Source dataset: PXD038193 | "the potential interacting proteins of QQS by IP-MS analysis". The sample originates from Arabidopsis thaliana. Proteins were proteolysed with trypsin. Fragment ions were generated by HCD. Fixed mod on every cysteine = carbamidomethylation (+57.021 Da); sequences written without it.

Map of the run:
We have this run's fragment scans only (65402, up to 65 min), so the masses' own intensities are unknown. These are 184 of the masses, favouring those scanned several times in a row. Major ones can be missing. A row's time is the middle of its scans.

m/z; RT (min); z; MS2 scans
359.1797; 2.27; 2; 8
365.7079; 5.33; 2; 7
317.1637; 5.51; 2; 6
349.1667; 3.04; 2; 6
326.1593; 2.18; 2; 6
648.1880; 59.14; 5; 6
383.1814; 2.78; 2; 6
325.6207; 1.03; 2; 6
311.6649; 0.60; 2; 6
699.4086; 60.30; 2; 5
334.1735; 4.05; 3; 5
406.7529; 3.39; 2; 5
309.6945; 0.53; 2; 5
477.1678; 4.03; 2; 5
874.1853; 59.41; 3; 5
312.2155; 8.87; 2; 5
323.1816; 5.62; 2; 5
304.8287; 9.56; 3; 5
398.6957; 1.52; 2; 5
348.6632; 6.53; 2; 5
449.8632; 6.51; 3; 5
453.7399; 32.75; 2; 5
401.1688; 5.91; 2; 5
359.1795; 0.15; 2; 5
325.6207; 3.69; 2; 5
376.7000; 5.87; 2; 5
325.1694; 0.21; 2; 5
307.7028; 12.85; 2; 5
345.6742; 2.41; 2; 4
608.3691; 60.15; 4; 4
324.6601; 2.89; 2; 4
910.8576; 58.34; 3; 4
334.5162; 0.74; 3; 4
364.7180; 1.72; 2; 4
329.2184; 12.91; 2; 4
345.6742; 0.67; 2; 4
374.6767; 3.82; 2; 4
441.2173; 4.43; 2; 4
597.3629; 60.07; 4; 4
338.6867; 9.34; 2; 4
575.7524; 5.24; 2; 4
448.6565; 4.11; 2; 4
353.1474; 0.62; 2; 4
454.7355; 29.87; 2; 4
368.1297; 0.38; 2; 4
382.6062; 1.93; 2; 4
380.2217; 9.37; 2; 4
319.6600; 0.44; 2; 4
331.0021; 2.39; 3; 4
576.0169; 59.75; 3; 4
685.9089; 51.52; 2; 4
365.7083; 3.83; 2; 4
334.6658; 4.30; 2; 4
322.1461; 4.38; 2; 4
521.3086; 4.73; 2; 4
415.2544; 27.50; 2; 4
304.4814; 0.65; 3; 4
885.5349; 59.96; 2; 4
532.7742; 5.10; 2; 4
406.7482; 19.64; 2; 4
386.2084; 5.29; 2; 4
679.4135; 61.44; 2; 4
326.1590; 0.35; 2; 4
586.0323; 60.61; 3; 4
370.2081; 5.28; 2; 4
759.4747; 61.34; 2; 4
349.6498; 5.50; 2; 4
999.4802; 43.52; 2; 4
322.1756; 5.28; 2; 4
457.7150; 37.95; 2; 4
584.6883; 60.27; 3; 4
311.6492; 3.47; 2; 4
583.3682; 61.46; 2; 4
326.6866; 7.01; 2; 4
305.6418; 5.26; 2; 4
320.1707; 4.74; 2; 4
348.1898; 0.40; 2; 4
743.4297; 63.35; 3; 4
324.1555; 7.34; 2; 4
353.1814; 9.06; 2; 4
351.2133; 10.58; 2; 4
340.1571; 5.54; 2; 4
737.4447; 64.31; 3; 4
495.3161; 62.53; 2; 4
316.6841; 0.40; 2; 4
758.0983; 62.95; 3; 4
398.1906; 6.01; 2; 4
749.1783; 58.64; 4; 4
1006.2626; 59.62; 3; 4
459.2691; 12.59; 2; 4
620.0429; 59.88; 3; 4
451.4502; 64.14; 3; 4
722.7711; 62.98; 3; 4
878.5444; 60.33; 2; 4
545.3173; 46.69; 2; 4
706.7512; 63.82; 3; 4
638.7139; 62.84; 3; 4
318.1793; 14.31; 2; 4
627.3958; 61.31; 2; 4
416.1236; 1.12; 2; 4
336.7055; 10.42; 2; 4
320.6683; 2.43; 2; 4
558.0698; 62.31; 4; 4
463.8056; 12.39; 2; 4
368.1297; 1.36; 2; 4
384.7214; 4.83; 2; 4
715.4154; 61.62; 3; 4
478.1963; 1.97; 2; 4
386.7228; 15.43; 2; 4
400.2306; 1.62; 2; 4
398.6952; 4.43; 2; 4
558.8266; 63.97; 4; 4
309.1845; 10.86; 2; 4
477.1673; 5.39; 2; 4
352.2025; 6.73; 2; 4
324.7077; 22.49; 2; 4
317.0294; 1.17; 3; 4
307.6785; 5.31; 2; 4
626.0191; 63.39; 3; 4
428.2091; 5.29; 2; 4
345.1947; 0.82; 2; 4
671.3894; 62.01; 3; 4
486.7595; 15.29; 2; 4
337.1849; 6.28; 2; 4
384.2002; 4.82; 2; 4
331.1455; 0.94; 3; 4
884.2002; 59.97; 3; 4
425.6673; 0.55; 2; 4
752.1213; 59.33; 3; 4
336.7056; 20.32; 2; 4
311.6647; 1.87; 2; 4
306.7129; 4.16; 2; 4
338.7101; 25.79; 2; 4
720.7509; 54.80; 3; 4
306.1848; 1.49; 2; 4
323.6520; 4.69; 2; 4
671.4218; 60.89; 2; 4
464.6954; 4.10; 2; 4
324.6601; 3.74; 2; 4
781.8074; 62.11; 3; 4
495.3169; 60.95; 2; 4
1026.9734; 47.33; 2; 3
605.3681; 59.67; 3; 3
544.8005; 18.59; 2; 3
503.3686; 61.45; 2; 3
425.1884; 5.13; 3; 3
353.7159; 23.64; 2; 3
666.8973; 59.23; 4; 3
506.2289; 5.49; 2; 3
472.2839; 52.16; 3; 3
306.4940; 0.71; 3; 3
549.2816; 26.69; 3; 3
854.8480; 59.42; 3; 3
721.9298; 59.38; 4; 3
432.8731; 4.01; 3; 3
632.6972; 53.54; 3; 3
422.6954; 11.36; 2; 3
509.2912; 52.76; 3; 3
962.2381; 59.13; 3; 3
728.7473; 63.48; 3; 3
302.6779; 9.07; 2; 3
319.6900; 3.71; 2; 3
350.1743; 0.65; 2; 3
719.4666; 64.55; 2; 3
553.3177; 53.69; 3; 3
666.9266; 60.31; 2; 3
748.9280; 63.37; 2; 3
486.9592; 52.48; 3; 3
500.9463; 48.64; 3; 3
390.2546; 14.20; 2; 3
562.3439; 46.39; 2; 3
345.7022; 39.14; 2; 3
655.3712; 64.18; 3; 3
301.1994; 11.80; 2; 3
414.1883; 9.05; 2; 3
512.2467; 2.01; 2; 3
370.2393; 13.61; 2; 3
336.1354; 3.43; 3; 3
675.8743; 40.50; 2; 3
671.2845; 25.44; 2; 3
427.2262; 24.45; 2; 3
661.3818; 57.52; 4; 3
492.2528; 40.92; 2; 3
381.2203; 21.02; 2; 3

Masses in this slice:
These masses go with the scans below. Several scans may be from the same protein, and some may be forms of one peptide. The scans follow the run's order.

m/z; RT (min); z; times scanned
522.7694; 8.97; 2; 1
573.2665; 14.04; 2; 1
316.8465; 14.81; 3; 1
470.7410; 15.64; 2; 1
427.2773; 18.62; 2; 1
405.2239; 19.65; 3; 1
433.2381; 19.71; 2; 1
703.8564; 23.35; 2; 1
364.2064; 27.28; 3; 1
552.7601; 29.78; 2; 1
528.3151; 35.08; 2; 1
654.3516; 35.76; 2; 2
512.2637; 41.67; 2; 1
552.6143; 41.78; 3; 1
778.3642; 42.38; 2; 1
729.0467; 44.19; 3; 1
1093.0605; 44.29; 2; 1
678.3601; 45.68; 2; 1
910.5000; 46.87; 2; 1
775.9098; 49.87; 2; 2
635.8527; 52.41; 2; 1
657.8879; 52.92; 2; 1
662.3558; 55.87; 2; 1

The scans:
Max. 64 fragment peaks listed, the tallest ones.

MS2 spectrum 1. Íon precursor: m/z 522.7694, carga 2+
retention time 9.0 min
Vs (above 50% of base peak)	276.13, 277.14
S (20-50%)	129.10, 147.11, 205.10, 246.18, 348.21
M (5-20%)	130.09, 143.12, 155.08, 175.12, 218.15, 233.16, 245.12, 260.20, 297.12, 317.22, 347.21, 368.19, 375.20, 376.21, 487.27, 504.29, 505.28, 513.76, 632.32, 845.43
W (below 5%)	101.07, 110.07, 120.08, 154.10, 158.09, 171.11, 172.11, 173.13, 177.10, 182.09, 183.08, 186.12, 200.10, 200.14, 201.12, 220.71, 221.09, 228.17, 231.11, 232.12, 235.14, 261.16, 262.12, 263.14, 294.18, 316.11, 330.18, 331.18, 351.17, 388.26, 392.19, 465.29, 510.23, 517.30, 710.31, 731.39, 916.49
Top candidate: QANVDEAVAK
Match confidence: secure, 99%
From: Short-chain dehydrogenase/reductase SDRA (SDRA, Q9S9W2)
Explained peaks: y(1) at 147.11 | y(1)-H2O at 129.10 | y(3) at 317.22 | y(1)-NH3 at 130.09 | y(2) at 218.15 | precursor-H2O++ at 513.76 | y(6) at 632.32 | b(3)-NH3 at 297.12 | y(8) at 845.43 | y(5) at 517.30 | b(2)-NH3 at 183.08 | a(2) at 172.11 | y(2)-H2O at 200.14 | b(2)-H2O at 182.09 | y(7) at 731.39 | y(4) at 388.26 | b(2) at 200.10 | a(1) at 101.07 | b(7)-H2O at 710.31 | internal DEA at 316.11 | y(2)-NH3 at 201.12 | b(5)-H2O at 510.23

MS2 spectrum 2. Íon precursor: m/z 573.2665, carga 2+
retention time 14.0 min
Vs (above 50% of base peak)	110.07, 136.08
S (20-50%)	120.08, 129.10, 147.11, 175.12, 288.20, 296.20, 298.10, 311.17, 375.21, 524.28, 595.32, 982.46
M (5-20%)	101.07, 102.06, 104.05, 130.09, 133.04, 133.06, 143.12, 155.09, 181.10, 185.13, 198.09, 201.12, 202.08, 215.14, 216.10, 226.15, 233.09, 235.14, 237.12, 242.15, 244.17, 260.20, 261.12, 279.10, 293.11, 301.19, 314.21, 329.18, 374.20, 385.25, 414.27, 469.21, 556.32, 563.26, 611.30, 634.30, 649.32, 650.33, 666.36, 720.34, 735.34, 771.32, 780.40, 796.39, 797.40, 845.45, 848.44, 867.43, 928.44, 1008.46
Top candidate: HCITVCPMK
Match confidence: secure, 98%
From: hypothetical protein (AT9943_LOCUS10765, A0A7G2EHR6)
Explained peaks: Imm-H at 110.07 | y(1) at 147.11 | y(1)-H2O at 129.10 | b(2) at 298.10 | internal ITV-H2O at 296.20 | y(3) at 375.21 | Imm-C(cam) at 133.04 | y(1)-NH3 at 130.09 | y(7) at 848.44 | internal ITV at 314.21 | y(8) at 1008.46 | b(6) at 771.32 | Imm-M at 104.05 | y(6) at 735.34 | y(5) at 634.30 | b(5) at 611.30

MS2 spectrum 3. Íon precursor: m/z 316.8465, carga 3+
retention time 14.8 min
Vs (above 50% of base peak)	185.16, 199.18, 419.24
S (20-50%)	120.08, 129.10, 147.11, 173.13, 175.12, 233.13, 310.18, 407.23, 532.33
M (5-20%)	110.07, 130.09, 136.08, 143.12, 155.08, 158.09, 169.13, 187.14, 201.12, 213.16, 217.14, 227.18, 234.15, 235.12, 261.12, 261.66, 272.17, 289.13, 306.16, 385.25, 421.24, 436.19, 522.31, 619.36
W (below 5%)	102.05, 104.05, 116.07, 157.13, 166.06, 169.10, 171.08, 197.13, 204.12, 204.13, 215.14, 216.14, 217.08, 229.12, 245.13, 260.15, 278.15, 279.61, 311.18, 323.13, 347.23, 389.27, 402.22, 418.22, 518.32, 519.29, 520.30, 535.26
Top candidate: ITDPHLPR
Match confidence: secure, 99%
From: Acyl-CoA hydrolase 2 (ACH2, F4HU51)
Explained peaks: y(1) at 175.12 | y(5)++ at 310.18 | y(4)++ at 261.66 | y(3) at 385.25 | a(2) at 187.14 | y(4) at 522.31 | Imm-H at 110.07 | y(2) at 272.17 | y(5) at 619.36 | y(1)-NH3 at 158.09 | b(2) at 215.14 | b(2)-H2O at 197.13 | y(7)++ at 418.22

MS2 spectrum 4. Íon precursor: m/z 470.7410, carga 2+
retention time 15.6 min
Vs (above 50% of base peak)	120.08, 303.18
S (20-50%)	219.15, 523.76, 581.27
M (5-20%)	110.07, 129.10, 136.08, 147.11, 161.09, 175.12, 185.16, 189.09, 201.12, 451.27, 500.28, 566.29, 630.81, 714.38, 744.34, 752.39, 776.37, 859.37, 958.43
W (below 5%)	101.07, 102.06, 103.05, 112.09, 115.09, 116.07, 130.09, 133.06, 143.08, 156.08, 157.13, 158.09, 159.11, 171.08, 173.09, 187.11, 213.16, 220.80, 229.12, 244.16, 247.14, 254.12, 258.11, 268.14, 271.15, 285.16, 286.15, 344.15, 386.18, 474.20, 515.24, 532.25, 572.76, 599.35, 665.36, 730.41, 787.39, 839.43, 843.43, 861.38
Top candidate: TSSVDLYR
Match confidence: secure, 99%
From: Vacuolar-sorting protein BRO1 (BRO1, F4HXZ1)
Explained peaks: y(1) at 175.12 | y(6) at 752.39 | a(2) at 161.09 | y(4) at 566.29 | Imm-Y at 136.08 | b(2) at 189.09 | y(3) at 451.27 | y(5) at 665.36 | b(2)-H2O at 171.08 | y(7) at 839.43 | y(1)-NH3 at 158.09 | b(3)-H2O at 258.11 | Imm-R-NH3 at 112.09

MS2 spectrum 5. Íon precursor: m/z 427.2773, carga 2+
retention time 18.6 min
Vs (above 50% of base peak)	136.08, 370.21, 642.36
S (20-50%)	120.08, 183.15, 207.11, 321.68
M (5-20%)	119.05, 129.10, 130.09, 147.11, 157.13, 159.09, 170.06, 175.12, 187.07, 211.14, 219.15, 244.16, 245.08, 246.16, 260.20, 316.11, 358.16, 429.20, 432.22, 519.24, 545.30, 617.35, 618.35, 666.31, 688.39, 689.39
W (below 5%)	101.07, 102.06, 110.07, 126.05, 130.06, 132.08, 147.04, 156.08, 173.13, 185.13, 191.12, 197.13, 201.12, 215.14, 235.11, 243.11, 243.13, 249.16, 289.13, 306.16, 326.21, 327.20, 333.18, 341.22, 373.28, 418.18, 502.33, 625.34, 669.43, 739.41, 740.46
Top candidate: IAQVVVPK
Match confidence: probable, 90%
From: Acyl-CoA hydrolase 2 (ACH2, F4HU51)
Explained peaks: y(1) at 147.11 | y(1)-H2O at 129.10 | y(2) at 244.16 | y(1)-NH3 at 130.09 | a(2) at 157.13 | b(2) at 185.13 | y(6) at 669.43 | y(7) at 740.46 | Imm-Q at 101.07

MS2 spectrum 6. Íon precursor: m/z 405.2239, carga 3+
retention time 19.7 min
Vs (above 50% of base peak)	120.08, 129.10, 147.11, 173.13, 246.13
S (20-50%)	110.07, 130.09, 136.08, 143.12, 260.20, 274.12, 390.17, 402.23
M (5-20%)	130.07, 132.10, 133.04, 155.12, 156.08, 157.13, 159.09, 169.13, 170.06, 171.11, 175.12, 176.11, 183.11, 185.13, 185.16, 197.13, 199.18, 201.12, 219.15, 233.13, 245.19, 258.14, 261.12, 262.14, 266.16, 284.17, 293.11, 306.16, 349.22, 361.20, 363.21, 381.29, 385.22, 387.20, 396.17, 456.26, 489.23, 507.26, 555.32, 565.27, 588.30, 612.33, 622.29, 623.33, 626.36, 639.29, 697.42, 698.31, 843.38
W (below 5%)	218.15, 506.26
Top candidate: PYEVVAVATHK
Match confidence: secure, 99%
From: Protein SEH1 (SEH1, Q93VR9)
Explained peaks: y(1) at 147.11 | y(1)-H2O at 129.10 | Imm-Y at 136.08 | y(1)-NH3 at 130.09 | Imm-H at 110.07 | b(3) at 390.17 | b(4) at 489.23 | y(4) at 456.26 | y(2) at 284.17 | y(5) at 555.32 | y(2)-H2O at 266.16 | a(2) at 233.13 | y(6) at 626.36 | b(2) at 261.12 | b(5) at 588.30 | y(3) at 385.22

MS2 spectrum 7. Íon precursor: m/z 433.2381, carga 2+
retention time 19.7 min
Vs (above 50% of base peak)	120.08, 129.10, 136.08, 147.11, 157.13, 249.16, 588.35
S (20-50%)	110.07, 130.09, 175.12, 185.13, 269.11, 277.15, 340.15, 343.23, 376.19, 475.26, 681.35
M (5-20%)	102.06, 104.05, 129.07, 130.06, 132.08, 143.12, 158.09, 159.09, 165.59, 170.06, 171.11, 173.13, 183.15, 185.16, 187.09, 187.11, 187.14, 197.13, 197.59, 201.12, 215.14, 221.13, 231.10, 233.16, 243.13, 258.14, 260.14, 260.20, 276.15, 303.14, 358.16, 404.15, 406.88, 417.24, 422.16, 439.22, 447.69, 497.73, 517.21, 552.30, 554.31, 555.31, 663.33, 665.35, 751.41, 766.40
Top candidate: ALELYEK
Match confidence: secure, 98%
From: Pentatricopeptide repeat-containing protein MRL1, chloroplastic (MRL1, Q0WLC6)
Explained peaks: Imm-Y at 136.08 | a(2) at 157.13 | y(1)-H2O at 129.10 | y(1) at 147.11 | y(1)-NH3 at 130.09 | y(5) at 681.35 | b(2) at 185.13 | Imm-E at 102.06 | y(2) at 276.15 | y(2)-H2O at 258.14 | y(4) at 552.30 | y(3) at 439.22 | y(5)-H2O at 663.33
Another precursor seems to contribute: LYIVGGSR (2+), giving y(1) at 175.12 | b(2) at 277.15 | y(4) at 376.19 | y(5) at 475.26 | y(6) at 588.35 | y(7) at 751.41

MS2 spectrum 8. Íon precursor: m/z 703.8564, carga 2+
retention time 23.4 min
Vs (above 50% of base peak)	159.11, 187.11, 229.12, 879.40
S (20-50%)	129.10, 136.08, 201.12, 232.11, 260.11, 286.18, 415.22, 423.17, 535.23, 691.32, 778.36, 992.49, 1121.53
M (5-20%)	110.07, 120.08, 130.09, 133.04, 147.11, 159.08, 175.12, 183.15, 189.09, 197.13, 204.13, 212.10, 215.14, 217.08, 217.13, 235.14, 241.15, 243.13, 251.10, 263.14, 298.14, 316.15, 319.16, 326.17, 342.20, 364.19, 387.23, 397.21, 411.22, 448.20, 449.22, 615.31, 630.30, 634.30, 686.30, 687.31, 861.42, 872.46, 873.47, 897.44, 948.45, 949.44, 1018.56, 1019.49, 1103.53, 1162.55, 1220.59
Top candidate: SVVELTSGVSEDGK
Match confidence: secure, 99%
From: Oligouridylate-binding protein 1B (UBP1B, Q9LQI9)
Explained peaks: b(2) at 187.11 | a(2) at 159.11 | y(9) at 879.40 | internal VE at 229.12 | y(8) at 778.36 | y(10) at 992.49 | y(5) at 535.23 | b(3) at 286.18 | y(7) at 691.32 | internal VE-CO at 201.12 | y(11) at 1121.53 | b(4) at 415.22 | y(1)-H2O at 129.10 | y(3) at 319.16 | y(1) at 147.11 | y(12) at 1220.59 | y(2) at 204.13 | internal LT at 215.14 | internal VEL at 342.20 | b(4)-H2O at 397.21 | internal VSE at 316.15 | y(6) at 634.30 | y(4) at 448.20 | internal VSE-H2O at 298.14 | y(11)-H2O at 1103.53 | y(1)-NH3 at 130.09 | internal TS at 189.09 | internal EL at 243.13 | internal LT-H2O at 197.13 | internal SE at 217.08

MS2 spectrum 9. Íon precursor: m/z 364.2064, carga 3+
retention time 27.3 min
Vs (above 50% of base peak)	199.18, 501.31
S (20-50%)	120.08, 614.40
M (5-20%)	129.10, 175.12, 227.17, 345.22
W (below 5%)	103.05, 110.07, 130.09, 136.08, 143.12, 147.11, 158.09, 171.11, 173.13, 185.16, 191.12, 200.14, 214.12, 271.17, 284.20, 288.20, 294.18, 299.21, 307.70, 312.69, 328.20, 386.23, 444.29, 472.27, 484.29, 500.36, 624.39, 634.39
Top candidate: FATHGGILFK
Match confidence: probable, 90%
From: Pyrophosphate-energized vacuolar membrane proton pump 1 (AVP1, P31414)
Explained peaks: Imm-F at 120.08 | y(1)-H2O at 129.10 | y(1) at 147.11 | y(7)++ at 386.23 | Imm-H at 110.07 | y(1)-NH3 at 130.09 | y(2) at 294.18 | y(6) at 634.39 | a(2) at 191.12 | y(9)++ at 472.27

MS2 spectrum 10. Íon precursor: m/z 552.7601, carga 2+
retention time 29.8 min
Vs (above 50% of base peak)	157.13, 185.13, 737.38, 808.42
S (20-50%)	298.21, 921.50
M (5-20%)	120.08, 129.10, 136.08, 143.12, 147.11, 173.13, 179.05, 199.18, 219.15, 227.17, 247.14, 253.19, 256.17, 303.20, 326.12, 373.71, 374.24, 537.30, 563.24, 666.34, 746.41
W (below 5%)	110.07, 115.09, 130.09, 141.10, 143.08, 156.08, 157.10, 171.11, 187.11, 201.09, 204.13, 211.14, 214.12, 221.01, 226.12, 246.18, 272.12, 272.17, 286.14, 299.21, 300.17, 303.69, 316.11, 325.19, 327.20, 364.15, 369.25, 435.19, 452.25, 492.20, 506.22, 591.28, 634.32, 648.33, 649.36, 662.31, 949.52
Top candidate: not identified

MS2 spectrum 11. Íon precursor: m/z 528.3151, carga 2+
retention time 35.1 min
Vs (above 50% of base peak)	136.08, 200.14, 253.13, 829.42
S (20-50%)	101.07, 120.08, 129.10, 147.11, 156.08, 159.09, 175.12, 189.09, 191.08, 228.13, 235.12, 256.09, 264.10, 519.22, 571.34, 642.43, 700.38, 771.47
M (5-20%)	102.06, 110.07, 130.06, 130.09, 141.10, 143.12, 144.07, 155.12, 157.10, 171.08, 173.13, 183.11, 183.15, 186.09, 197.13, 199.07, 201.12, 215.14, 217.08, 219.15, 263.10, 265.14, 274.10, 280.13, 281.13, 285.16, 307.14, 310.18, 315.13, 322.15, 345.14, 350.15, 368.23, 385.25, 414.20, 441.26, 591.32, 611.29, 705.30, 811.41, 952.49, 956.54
Top candidate: VGQEIGALLR
Match confidence: probable, 90%
From: Pentatricopeptide repeat-containing protein MRL1, chloroplastic (MRL1, Q0WLC6)
Explained peaks: a(2) at 129.10 | y(6) at 642.43 | y(1) at 175.12 | y(7) at 771.47 | Imm-Q at 101.07 | y(9) at 956.54 | Imm-E at 102.06 | y(8)-H2O++ at 441.26 | b(3) at 285.16 | b(4) at 414.20 | b(2) at 157.10

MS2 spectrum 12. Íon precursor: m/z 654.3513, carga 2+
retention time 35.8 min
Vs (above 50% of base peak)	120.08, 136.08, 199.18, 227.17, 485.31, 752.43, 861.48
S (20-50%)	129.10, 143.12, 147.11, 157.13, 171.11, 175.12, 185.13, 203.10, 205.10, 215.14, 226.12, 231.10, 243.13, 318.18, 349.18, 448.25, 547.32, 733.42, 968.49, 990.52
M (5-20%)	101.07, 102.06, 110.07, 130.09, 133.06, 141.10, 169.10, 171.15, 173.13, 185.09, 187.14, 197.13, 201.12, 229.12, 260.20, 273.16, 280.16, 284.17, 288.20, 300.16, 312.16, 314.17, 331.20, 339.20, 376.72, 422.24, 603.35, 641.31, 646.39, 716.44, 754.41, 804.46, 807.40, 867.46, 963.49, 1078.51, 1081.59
Top candidate: FGLEGASVVVSSR
Match confidence: secure, 99%
From: Short-chain dehydrogenase/reductase SDRA (SDRA, Q9S9W2)
Explained peaks: y(9) at 861.48 | Imm-F at 120.08 | y(7) at 733.42 | y(10) at 990.52 | b(2) at 205.10 | y(5) at 547.32 | b(3) at 318.18 | y(1) at 175.12 | y(4) at 448.25 | y(3) at 349.18 | y(8) at 804.46 | y(6) at 646.39 | internal GLE at 300.16 | Imm-E at 102.06 | y(9)-H2O++ at 422.24

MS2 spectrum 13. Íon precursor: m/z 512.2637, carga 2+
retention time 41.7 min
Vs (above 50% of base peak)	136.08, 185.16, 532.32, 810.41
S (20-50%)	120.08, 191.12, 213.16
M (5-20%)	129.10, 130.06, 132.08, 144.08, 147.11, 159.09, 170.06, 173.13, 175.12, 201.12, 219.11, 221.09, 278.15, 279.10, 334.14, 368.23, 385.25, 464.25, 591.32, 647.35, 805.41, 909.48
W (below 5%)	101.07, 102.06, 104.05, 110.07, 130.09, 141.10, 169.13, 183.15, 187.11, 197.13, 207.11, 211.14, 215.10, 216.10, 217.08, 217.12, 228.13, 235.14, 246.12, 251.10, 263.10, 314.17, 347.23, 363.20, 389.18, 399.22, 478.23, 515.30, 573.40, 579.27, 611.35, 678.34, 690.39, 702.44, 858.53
Top candidate: AFDVLAEMK
Match confidence: secure, 99%
From: Pentatricopeptide repeat-containing protein MRL1, chloroplastic (MRL1, Q0WLC6)
Explained peaks: Imm-F at 120.08 | a(2) at 191.12 | y(1)-H2O at 129.10 | y(1) at 147.11 | y(7) at 805.41 | b(3) at 334.14 | y(5) at 591.32 | b(2) at 219.11 | y(2) at 278.15 | y(1)-NH3 at 130.09 | y(4) at 478.23 | y(3)-H2O at 389.18 | Imm-E at 102.06 | y(6) at 690.39 | Imm-M at 104.05

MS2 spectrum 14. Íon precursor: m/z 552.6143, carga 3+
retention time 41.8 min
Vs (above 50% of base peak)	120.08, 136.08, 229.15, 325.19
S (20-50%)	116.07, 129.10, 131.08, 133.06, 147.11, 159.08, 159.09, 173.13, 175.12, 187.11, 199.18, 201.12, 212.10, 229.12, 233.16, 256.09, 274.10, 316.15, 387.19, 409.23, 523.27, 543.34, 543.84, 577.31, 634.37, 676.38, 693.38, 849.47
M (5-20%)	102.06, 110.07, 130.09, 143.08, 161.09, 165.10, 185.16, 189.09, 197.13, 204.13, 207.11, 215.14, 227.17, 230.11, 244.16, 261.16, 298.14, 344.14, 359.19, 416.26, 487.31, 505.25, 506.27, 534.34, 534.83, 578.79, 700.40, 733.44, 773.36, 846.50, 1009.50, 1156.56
Top candidate: ASDLIFCGVGLNPHR
Match confidence: secure, 99%
From: Acyl-CoA hydrolase 2 (ACH2, F4HU51)
Explained peaks: internal LNP at 325.19 | Imm-F at 120.08 | y(6) at 693.38 | y(1) at 175.12 | y(8) at 849.47 | b(3) at 274.10 | b(3)-H2O at 256.09 | y(3) at 409.23 | b(2) at 159.08 | b(4) at 387.19 | internal SDL at 316.15 | a(2) at 131.08 | y(4) at 523.27 | internal SDL-H2O at 298.14 | y(9) at 1009.50 | y(9)++ at 505.25 | Imm-H at 110.07 | y(10)++ at 578.79 | a(4) at 359.19 | y(10) at 1156.56

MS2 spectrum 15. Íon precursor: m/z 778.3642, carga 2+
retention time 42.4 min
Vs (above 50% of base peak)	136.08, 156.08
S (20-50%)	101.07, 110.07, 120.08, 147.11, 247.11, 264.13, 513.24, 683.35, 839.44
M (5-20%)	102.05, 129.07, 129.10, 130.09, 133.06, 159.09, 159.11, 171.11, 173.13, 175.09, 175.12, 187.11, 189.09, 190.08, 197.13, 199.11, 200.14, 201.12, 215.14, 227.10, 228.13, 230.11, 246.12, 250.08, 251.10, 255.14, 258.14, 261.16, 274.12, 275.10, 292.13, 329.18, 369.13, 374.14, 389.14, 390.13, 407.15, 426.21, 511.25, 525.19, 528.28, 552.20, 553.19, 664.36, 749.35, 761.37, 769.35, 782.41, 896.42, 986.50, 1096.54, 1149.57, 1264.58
Top candidate: QYDYFGVGLSGNVH
Match confidence: secure, 99%
From: Acyl-CoA hydrolase 2 (ACH2, F4HU51)
Explained peaks: Imm-Y at 136.08 | y(1) at 156.08 | y(7) at 683.35 | Imm-H at 110.07 | Imm-F at 120.08 | y(9) at 839.44 | a(2) at 264.13 | a(1) at 101.07 | y(5) at 513.24 | internal LS-CO at 173.13 | b(3)-NH3 at 390.13 | internal LS at 201.12 | b(3) at 407.15 | b(3)-H2O at 389.14 | y(10) at 986.50 | b(4)-NH3 at 553.19 | b(2) at 292.13 | b(2)-NH3 at 275.10 | y(4) at 426.21 | precursor-H2O++ at 769.35 | y(2) at 255.14 | b(2)-H2O at 274.12 | internal GLS at 258.14 | y(12) at 1264.58 | b(4)-H2O at 552.20 | y(8) at 782.41 | y(11) at 1149.57 | internal GL at 171.11

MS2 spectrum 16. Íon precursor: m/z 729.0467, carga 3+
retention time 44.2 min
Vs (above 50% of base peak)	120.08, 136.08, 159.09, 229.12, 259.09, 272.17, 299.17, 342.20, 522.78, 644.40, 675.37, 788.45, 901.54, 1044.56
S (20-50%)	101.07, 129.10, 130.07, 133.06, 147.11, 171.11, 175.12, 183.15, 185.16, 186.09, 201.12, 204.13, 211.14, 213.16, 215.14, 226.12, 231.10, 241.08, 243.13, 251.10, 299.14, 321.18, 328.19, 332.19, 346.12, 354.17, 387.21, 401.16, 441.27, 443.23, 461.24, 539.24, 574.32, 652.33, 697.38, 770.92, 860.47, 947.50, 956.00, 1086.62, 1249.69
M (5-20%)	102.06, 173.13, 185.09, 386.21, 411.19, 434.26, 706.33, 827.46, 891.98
Top candidate: IDIVVCNAAANPSTDPILSSK
Match confidence: secure, 99%
From: Short-chain dehydrogenase/reductase SDRA (SDRA, Q9S9W2)
Explained peaks: y(10) at 1044.56 | y(6) at 644.40 | b(3) at 342.20 | b(2) at 229.12 | y(10)++ at 522.78 | a(2) at 201.12 | y(3) at 321.18 | y(1)-H2O at 129.10 | internal NPS at 299.14 | b(4) at 441.27 | y(1) at 147.11 | y(9) at 947.50 | y(8) at 860.47 | internal PSTD at 401.16 | internal CNA at 346.12 | y(4) at 434.26

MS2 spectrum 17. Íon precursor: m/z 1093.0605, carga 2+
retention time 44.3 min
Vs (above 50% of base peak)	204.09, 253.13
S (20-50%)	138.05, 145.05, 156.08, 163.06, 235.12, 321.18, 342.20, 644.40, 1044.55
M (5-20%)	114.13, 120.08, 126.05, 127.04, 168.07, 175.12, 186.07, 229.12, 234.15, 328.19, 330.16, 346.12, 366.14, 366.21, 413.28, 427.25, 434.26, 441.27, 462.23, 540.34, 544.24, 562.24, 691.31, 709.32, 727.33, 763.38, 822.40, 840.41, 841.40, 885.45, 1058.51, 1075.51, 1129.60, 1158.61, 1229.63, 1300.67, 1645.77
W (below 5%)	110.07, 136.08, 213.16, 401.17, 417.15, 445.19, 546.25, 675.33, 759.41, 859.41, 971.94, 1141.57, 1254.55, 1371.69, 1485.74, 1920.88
The same neutral mass as scan 16, at another charge and at about the same time. Shared peaks include that scan's b(2), b(3), b(4), y(3), y(4), y(6) and y(10).
Top candidate: IDIVVCNAAANPSTDPILSSK
Match confidence: secure, 99%
From: Short-chain dehydrogenase/reductase SDRA (SDRA, Q9S9W2)
Explained peaks: y(10) at 1044.55 | y(6) at 644.40 | b(3) at 342.20 | y(3) at 321.18 | b(4) at 441.27 | y(11) at 1158.61 | y(12) at 1229.63 | internal DIVV at 427.25 | y(13) at 1300.67 | internal DIV at 328.19 | y(4) at 434.26 | b(2) at 229.12 | b(8) at 885.45 | y(16) at 1645.77 | y(2) at 234.15 | b(5) at 540.34 | internal CNA at 346.12 | y(14) at 1371.69 | internal VCNA at 445.19 | y(15) at 1485.74 | b(11) at 1141.57 | y(7) at 759.41 | internal PSTD at 401.17 | internal CNAA at 417.15

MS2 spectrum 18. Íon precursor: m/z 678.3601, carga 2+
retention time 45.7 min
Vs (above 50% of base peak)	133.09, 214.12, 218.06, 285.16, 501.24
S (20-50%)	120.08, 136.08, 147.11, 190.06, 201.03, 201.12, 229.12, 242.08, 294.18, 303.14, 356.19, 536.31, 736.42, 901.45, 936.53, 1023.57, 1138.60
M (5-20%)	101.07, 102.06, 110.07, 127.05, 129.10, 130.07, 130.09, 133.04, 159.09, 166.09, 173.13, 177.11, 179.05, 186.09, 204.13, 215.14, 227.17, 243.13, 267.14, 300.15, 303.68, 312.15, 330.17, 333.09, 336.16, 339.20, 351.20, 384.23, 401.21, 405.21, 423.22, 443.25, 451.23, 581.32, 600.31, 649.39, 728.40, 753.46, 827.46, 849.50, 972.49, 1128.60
Top candidate: VNAVAPGFVPTHF
Match confidence: secure, 99%
From: Short-chain dehydrogenase/reductase SDRA (SDRA, Q9S9W2)
Explained peaks: b(3) at 285.16 | y(4) at 501.24 | b(2) at 214.12 | y(8) at 901.45 | Imm-F at 120.08 | y(2) at 303.14 | y(9) at 972.49 | b(4) at 384.23 | Imm-H at 110.07 | internal AVAP at 339.20 | internal PTH at 336.16 | y(1) at 166.09 | y(5) at 600.31

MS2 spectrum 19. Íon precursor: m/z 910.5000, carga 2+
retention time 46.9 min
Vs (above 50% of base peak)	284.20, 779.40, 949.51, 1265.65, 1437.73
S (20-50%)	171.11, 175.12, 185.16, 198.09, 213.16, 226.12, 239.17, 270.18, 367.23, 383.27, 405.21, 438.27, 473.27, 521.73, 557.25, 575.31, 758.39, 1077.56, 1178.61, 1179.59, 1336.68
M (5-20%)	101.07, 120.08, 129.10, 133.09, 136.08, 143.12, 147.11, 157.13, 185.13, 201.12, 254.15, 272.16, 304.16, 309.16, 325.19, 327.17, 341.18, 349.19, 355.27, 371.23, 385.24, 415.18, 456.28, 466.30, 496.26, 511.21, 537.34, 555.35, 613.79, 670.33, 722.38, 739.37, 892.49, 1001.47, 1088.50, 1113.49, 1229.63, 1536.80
Top candidate: VAIVTASTQGIGFGITER
Match confidence: secure, 99%
From: Short-chain dehydrogenase/reductase SDRA (SDRA, Q9S9W2)
Explained peaks: b(3) at 284.20 | y(7) at 779.40 | y(9) at 949.51 | y(12) at 1265.65 | y(14) at 1437.73 | b(2) at 171.11 | y(13) at 1336.68 | y(3) at 405.21 | y(5) at 575.31 | internal IV-CO at 185.16 | y(10) at 1077.56 | y(11) at 1178.61 | y(1) at 175.12 | internal IV at 213.16 | b(4) at 383.27 | Imm-F at 120.08 | a(4) at 355.27 | y(6) at 722.38 | internal VT at 201.12 | internal AI at 185.13 | y(8) at 892.49 | b(5)-H2O at 466.30 | internal AI-CO at 157.13 | internal VTA at 272.16 | internal AIVT at 385.24 | b(6) at 555.35 | b(6)-H2O at 537.34 | a(2) at 143.12 | internal VTA-H2O at 254.15 | y(15) at 1536.80 | Imm-Q at 101.07 | y(2) at 304.16

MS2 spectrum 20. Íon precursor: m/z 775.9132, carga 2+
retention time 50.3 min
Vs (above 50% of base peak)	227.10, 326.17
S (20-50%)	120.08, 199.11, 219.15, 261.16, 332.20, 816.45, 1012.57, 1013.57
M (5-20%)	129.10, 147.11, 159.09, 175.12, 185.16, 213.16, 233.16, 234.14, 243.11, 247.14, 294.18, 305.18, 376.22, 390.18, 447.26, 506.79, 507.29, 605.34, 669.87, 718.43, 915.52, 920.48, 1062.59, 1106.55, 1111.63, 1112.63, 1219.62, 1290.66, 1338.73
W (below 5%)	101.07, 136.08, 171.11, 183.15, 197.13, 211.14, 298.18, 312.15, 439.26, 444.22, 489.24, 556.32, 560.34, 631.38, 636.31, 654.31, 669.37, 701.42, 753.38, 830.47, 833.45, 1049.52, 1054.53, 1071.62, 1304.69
Top candidate: VFGGQFVGQALAAASK
Match confidence: probable, 90%
From: Acyl-CoA hydrolase 2 (ACH2, F4HU51)
Explained peaks: Imm-F at 120.08 | y(9) at 816.45 | a(2) at 219.15 | y(10) at 915.52 | b(2) at 247.14 | y(1) at 147.11 | internal FGGQ at 390.18 | y(1)-H2O at 129.10 | y(5) at 447.26 | y(11) at 1062.59 | internal GGQ at 243.11 | y(2) at 234.14 | y(4) at 376.22 | y(3) at 305.18 | y(14) at 1304.69 | y(7) at 631.38 | b(5) at 489.24 | b(6) at 636.31 | y(6) at 560.34 | Imm-Q at 101.07
Another precursor seems to contribute: LVPEVPVDVNEVLK (2+), giving b(2) at 213.16 | b(4) at 439.26 | y(6) at 701.42 | y(9) at 1012.57 | y(10) at 1111.63

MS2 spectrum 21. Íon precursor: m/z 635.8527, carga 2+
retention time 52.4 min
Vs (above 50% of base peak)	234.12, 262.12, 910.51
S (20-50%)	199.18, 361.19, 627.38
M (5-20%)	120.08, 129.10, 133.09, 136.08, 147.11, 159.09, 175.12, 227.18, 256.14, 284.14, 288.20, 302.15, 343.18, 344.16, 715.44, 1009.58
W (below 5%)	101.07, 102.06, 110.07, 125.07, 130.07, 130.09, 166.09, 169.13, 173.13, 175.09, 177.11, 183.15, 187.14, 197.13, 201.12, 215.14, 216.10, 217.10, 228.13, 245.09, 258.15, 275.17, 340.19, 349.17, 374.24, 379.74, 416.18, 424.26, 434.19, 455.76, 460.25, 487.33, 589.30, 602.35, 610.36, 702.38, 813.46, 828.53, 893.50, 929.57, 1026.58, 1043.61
Top candidate: NFVPWPIEIR
Match confidence: probable, 90%
From: Acyl-CoA hydrolase 2 (ACH2, F4HU51)
Explained peaks: y(7) at 910.51 | a(2) at 234.12 | b(2) at 262.12 | b(3) at 361.19 | y(5) at 627.38 | Imm-F at 120.08 | internal PW at 284.14 | internal PW-CO at 256.14 | y(2) at 288.20 | y(1) at 175.12 | b(3)-H2O at 343.18 | Imm-W at 159.09 | b(3)-NH3 at 344.16 | y(8) at 1009.58 | y(6) at 813.46 | y(7)++ at 455.76 | internal VP at 197.13 | internal PIE at 340.19 | b(2)-NH3 at 245.09 | y(5)-NH3 at 610.36 | internal VP-CO at 169.13 | y(7)-NH3 at 893.50 | Imm-E at 102.06

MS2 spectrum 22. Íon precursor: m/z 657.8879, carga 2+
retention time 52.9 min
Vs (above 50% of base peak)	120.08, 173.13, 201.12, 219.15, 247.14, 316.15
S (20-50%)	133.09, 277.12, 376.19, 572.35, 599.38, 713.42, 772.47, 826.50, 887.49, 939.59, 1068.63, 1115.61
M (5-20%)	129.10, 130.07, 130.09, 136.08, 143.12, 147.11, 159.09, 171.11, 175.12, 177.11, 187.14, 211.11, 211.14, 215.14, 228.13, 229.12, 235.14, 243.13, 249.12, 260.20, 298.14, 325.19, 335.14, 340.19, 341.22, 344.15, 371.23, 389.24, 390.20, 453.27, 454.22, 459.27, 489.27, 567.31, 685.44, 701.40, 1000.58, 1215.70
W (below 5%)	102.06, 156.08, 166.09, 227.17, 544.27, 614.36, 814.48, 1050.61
Top candidate: VFELLNPLELK
Match confidence: secure, 99%
From: Protein SEH1 (SEH1, Q93VR9)
Explained peaks: a(2) at 219.15 | Imm-F at 120.08 | b(2) at 247.14 | y(5) at 599.38 | b(3) at 376.19 | y(9) at 1068.63 | y(6) at 713.42 | y(7) at 826.50 | y(8) at 939.59 | internal FE at 277.12 | y(2) at 260.20 | internal PLE at 340.19 | y(1) at 147.11 | internal FEL at 390.20 | internal LN at 228.13 | internal FE-CO at 249.12 | y(1)-H2O at 129.10 | b(4) at 489.27 | y(3) at 389.24 | internal EL-CO at 215.14 | y(1)-NH3 at 130.09 | internal EL at 243.13 | y(3)-H2O at 371.23 | internal PLEL at 453.27 | internal PL at 211.14 | internal LNP at 325.19 | y(10) at 1215.70 | y(9)-H2O at 1050.61 | Imm-E at 102.06 | internal LL at 227.17

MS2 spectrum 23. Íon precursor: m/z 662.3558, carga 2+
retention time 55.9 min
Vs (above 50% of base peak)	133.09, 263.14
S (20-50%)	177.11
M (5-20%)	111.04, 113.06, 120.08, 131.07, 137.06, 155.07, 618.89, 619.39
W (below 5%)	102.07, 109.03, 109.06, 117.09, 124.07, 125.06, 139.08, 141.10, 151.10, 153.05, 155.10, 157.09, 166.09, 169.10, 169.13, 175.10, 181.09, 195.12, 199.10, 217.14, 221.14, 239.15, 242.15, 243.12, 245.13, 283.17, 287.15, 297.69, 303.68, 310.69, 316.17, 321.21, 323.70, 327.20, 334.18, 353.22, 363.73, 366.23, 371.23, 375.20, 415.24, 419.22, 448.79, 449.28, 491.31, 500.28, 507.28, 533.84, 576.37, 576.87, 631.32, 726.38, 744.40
Top candidate: LMAVESLVFAPF
Match confidence: secure, 99%
From: Pyrophosphate-energized vacuolar membrane proton pump 1 (AVP1, P31414)
Explained peaks: y(2) at 263.14 | Imm-F at 120.08 | y(3) at 334.18 | a(2) at 217.14 | b(2) at 245.13 | b(3) at 316.17 | b(7)-H2O at 726.38 | b(7) at 744.40 | b(4) at 415.24 | y(1) at 166.09 | b(6) at 631.32

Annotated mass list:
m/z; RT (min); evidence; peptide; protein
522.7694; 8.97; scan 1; QANVDEAVAK; SDRA
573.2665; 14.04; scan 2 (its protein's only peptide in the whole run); HCITVCPMK; hypothetical protein (A0A7G2EHR6) (rests on one peptide)
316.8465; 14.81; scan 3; ITDPHLPR; ACH2
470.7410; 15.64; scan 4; TSSVDLYR; BRO1
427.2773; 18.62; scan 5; IAQVVVPK; ACH2
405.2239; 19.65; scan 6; PYEVVAVATHK; SEH1
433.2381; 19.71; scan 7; ALELYEK; MRL1
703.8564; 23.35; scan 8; SVVELTSGVSEDGK; UBP1B
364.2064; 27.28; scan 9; FATHGGILFK; AVP1
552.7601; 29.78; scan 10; not assigned; -
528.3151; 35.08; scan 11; VGQEIGALLR; MRL1
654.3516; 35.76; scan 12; FGLEGASVVVSSR; SDRA
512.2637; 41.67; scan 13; AFDVLAEMK; MRL1
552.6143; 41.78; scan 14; ASDLIFCGVGLNPHR; ACH2
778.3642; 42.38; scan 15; QYDYFGVGLSGNVH; ACH2
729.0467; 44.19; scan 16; IDIVVCNAAANPSTDPILSSK; SDRA
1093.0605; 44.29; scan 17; IDIVVCNAAANPSTDPILSSK; SDRA
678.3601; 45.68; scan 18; VNAVAPGFVPTHF; SDRA
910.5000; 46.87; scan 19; VAIVTASTQGIGFGITER; SDRA
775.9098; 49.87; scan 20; VFGGQFVGQALAAASK; ACH2
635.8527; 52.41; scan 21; NFVPWPIEIR; ACH2
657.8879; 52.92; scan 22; VFELLNPLELK; SEH1
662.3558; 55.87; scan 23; LMAVESLVFAPF; AVP1

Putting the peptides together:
- Scans 1, 12, 16, 17, 18 and 19: 5 peptides of Short-chain dehydrogenase/reductase SDRA (SDRA, Q9S9W2). These scans cover residues 13-43, 45-54, 89-109 and 183-195 of its 254 residues.
- Scans 3, 5, 14, 15, 20 and 21: 6 peptides of Acyl-CoA hydrolase 2 (ACH2, F4HU51). These scans cover residues 27-34, 78-91, 160-175, 268-275, 285-294 and 335-349 of its 427 residues.
- Scans 6 and 22: 2 peptides of Protein SEH1 (SEH1, Q93VR9). These scans cover residues 135-145 and 241-251 of its 326 residues.
- Scans 7, 11 and 13: 3 peptides of Pentatricopeptide repeat-containing protein MRL1, chloroplastic (MRL1, Q0WLC6). These scans cover residues 591-599, 733-739 and 1014-1023 of its 1089 residues.
- Scans 9 and 23: 2 peptides of Pyrophosphate-energized vacuolar membrane proton pump 1 (AVP1, P31414). These scans cover residues 747-768 of its 770 residues.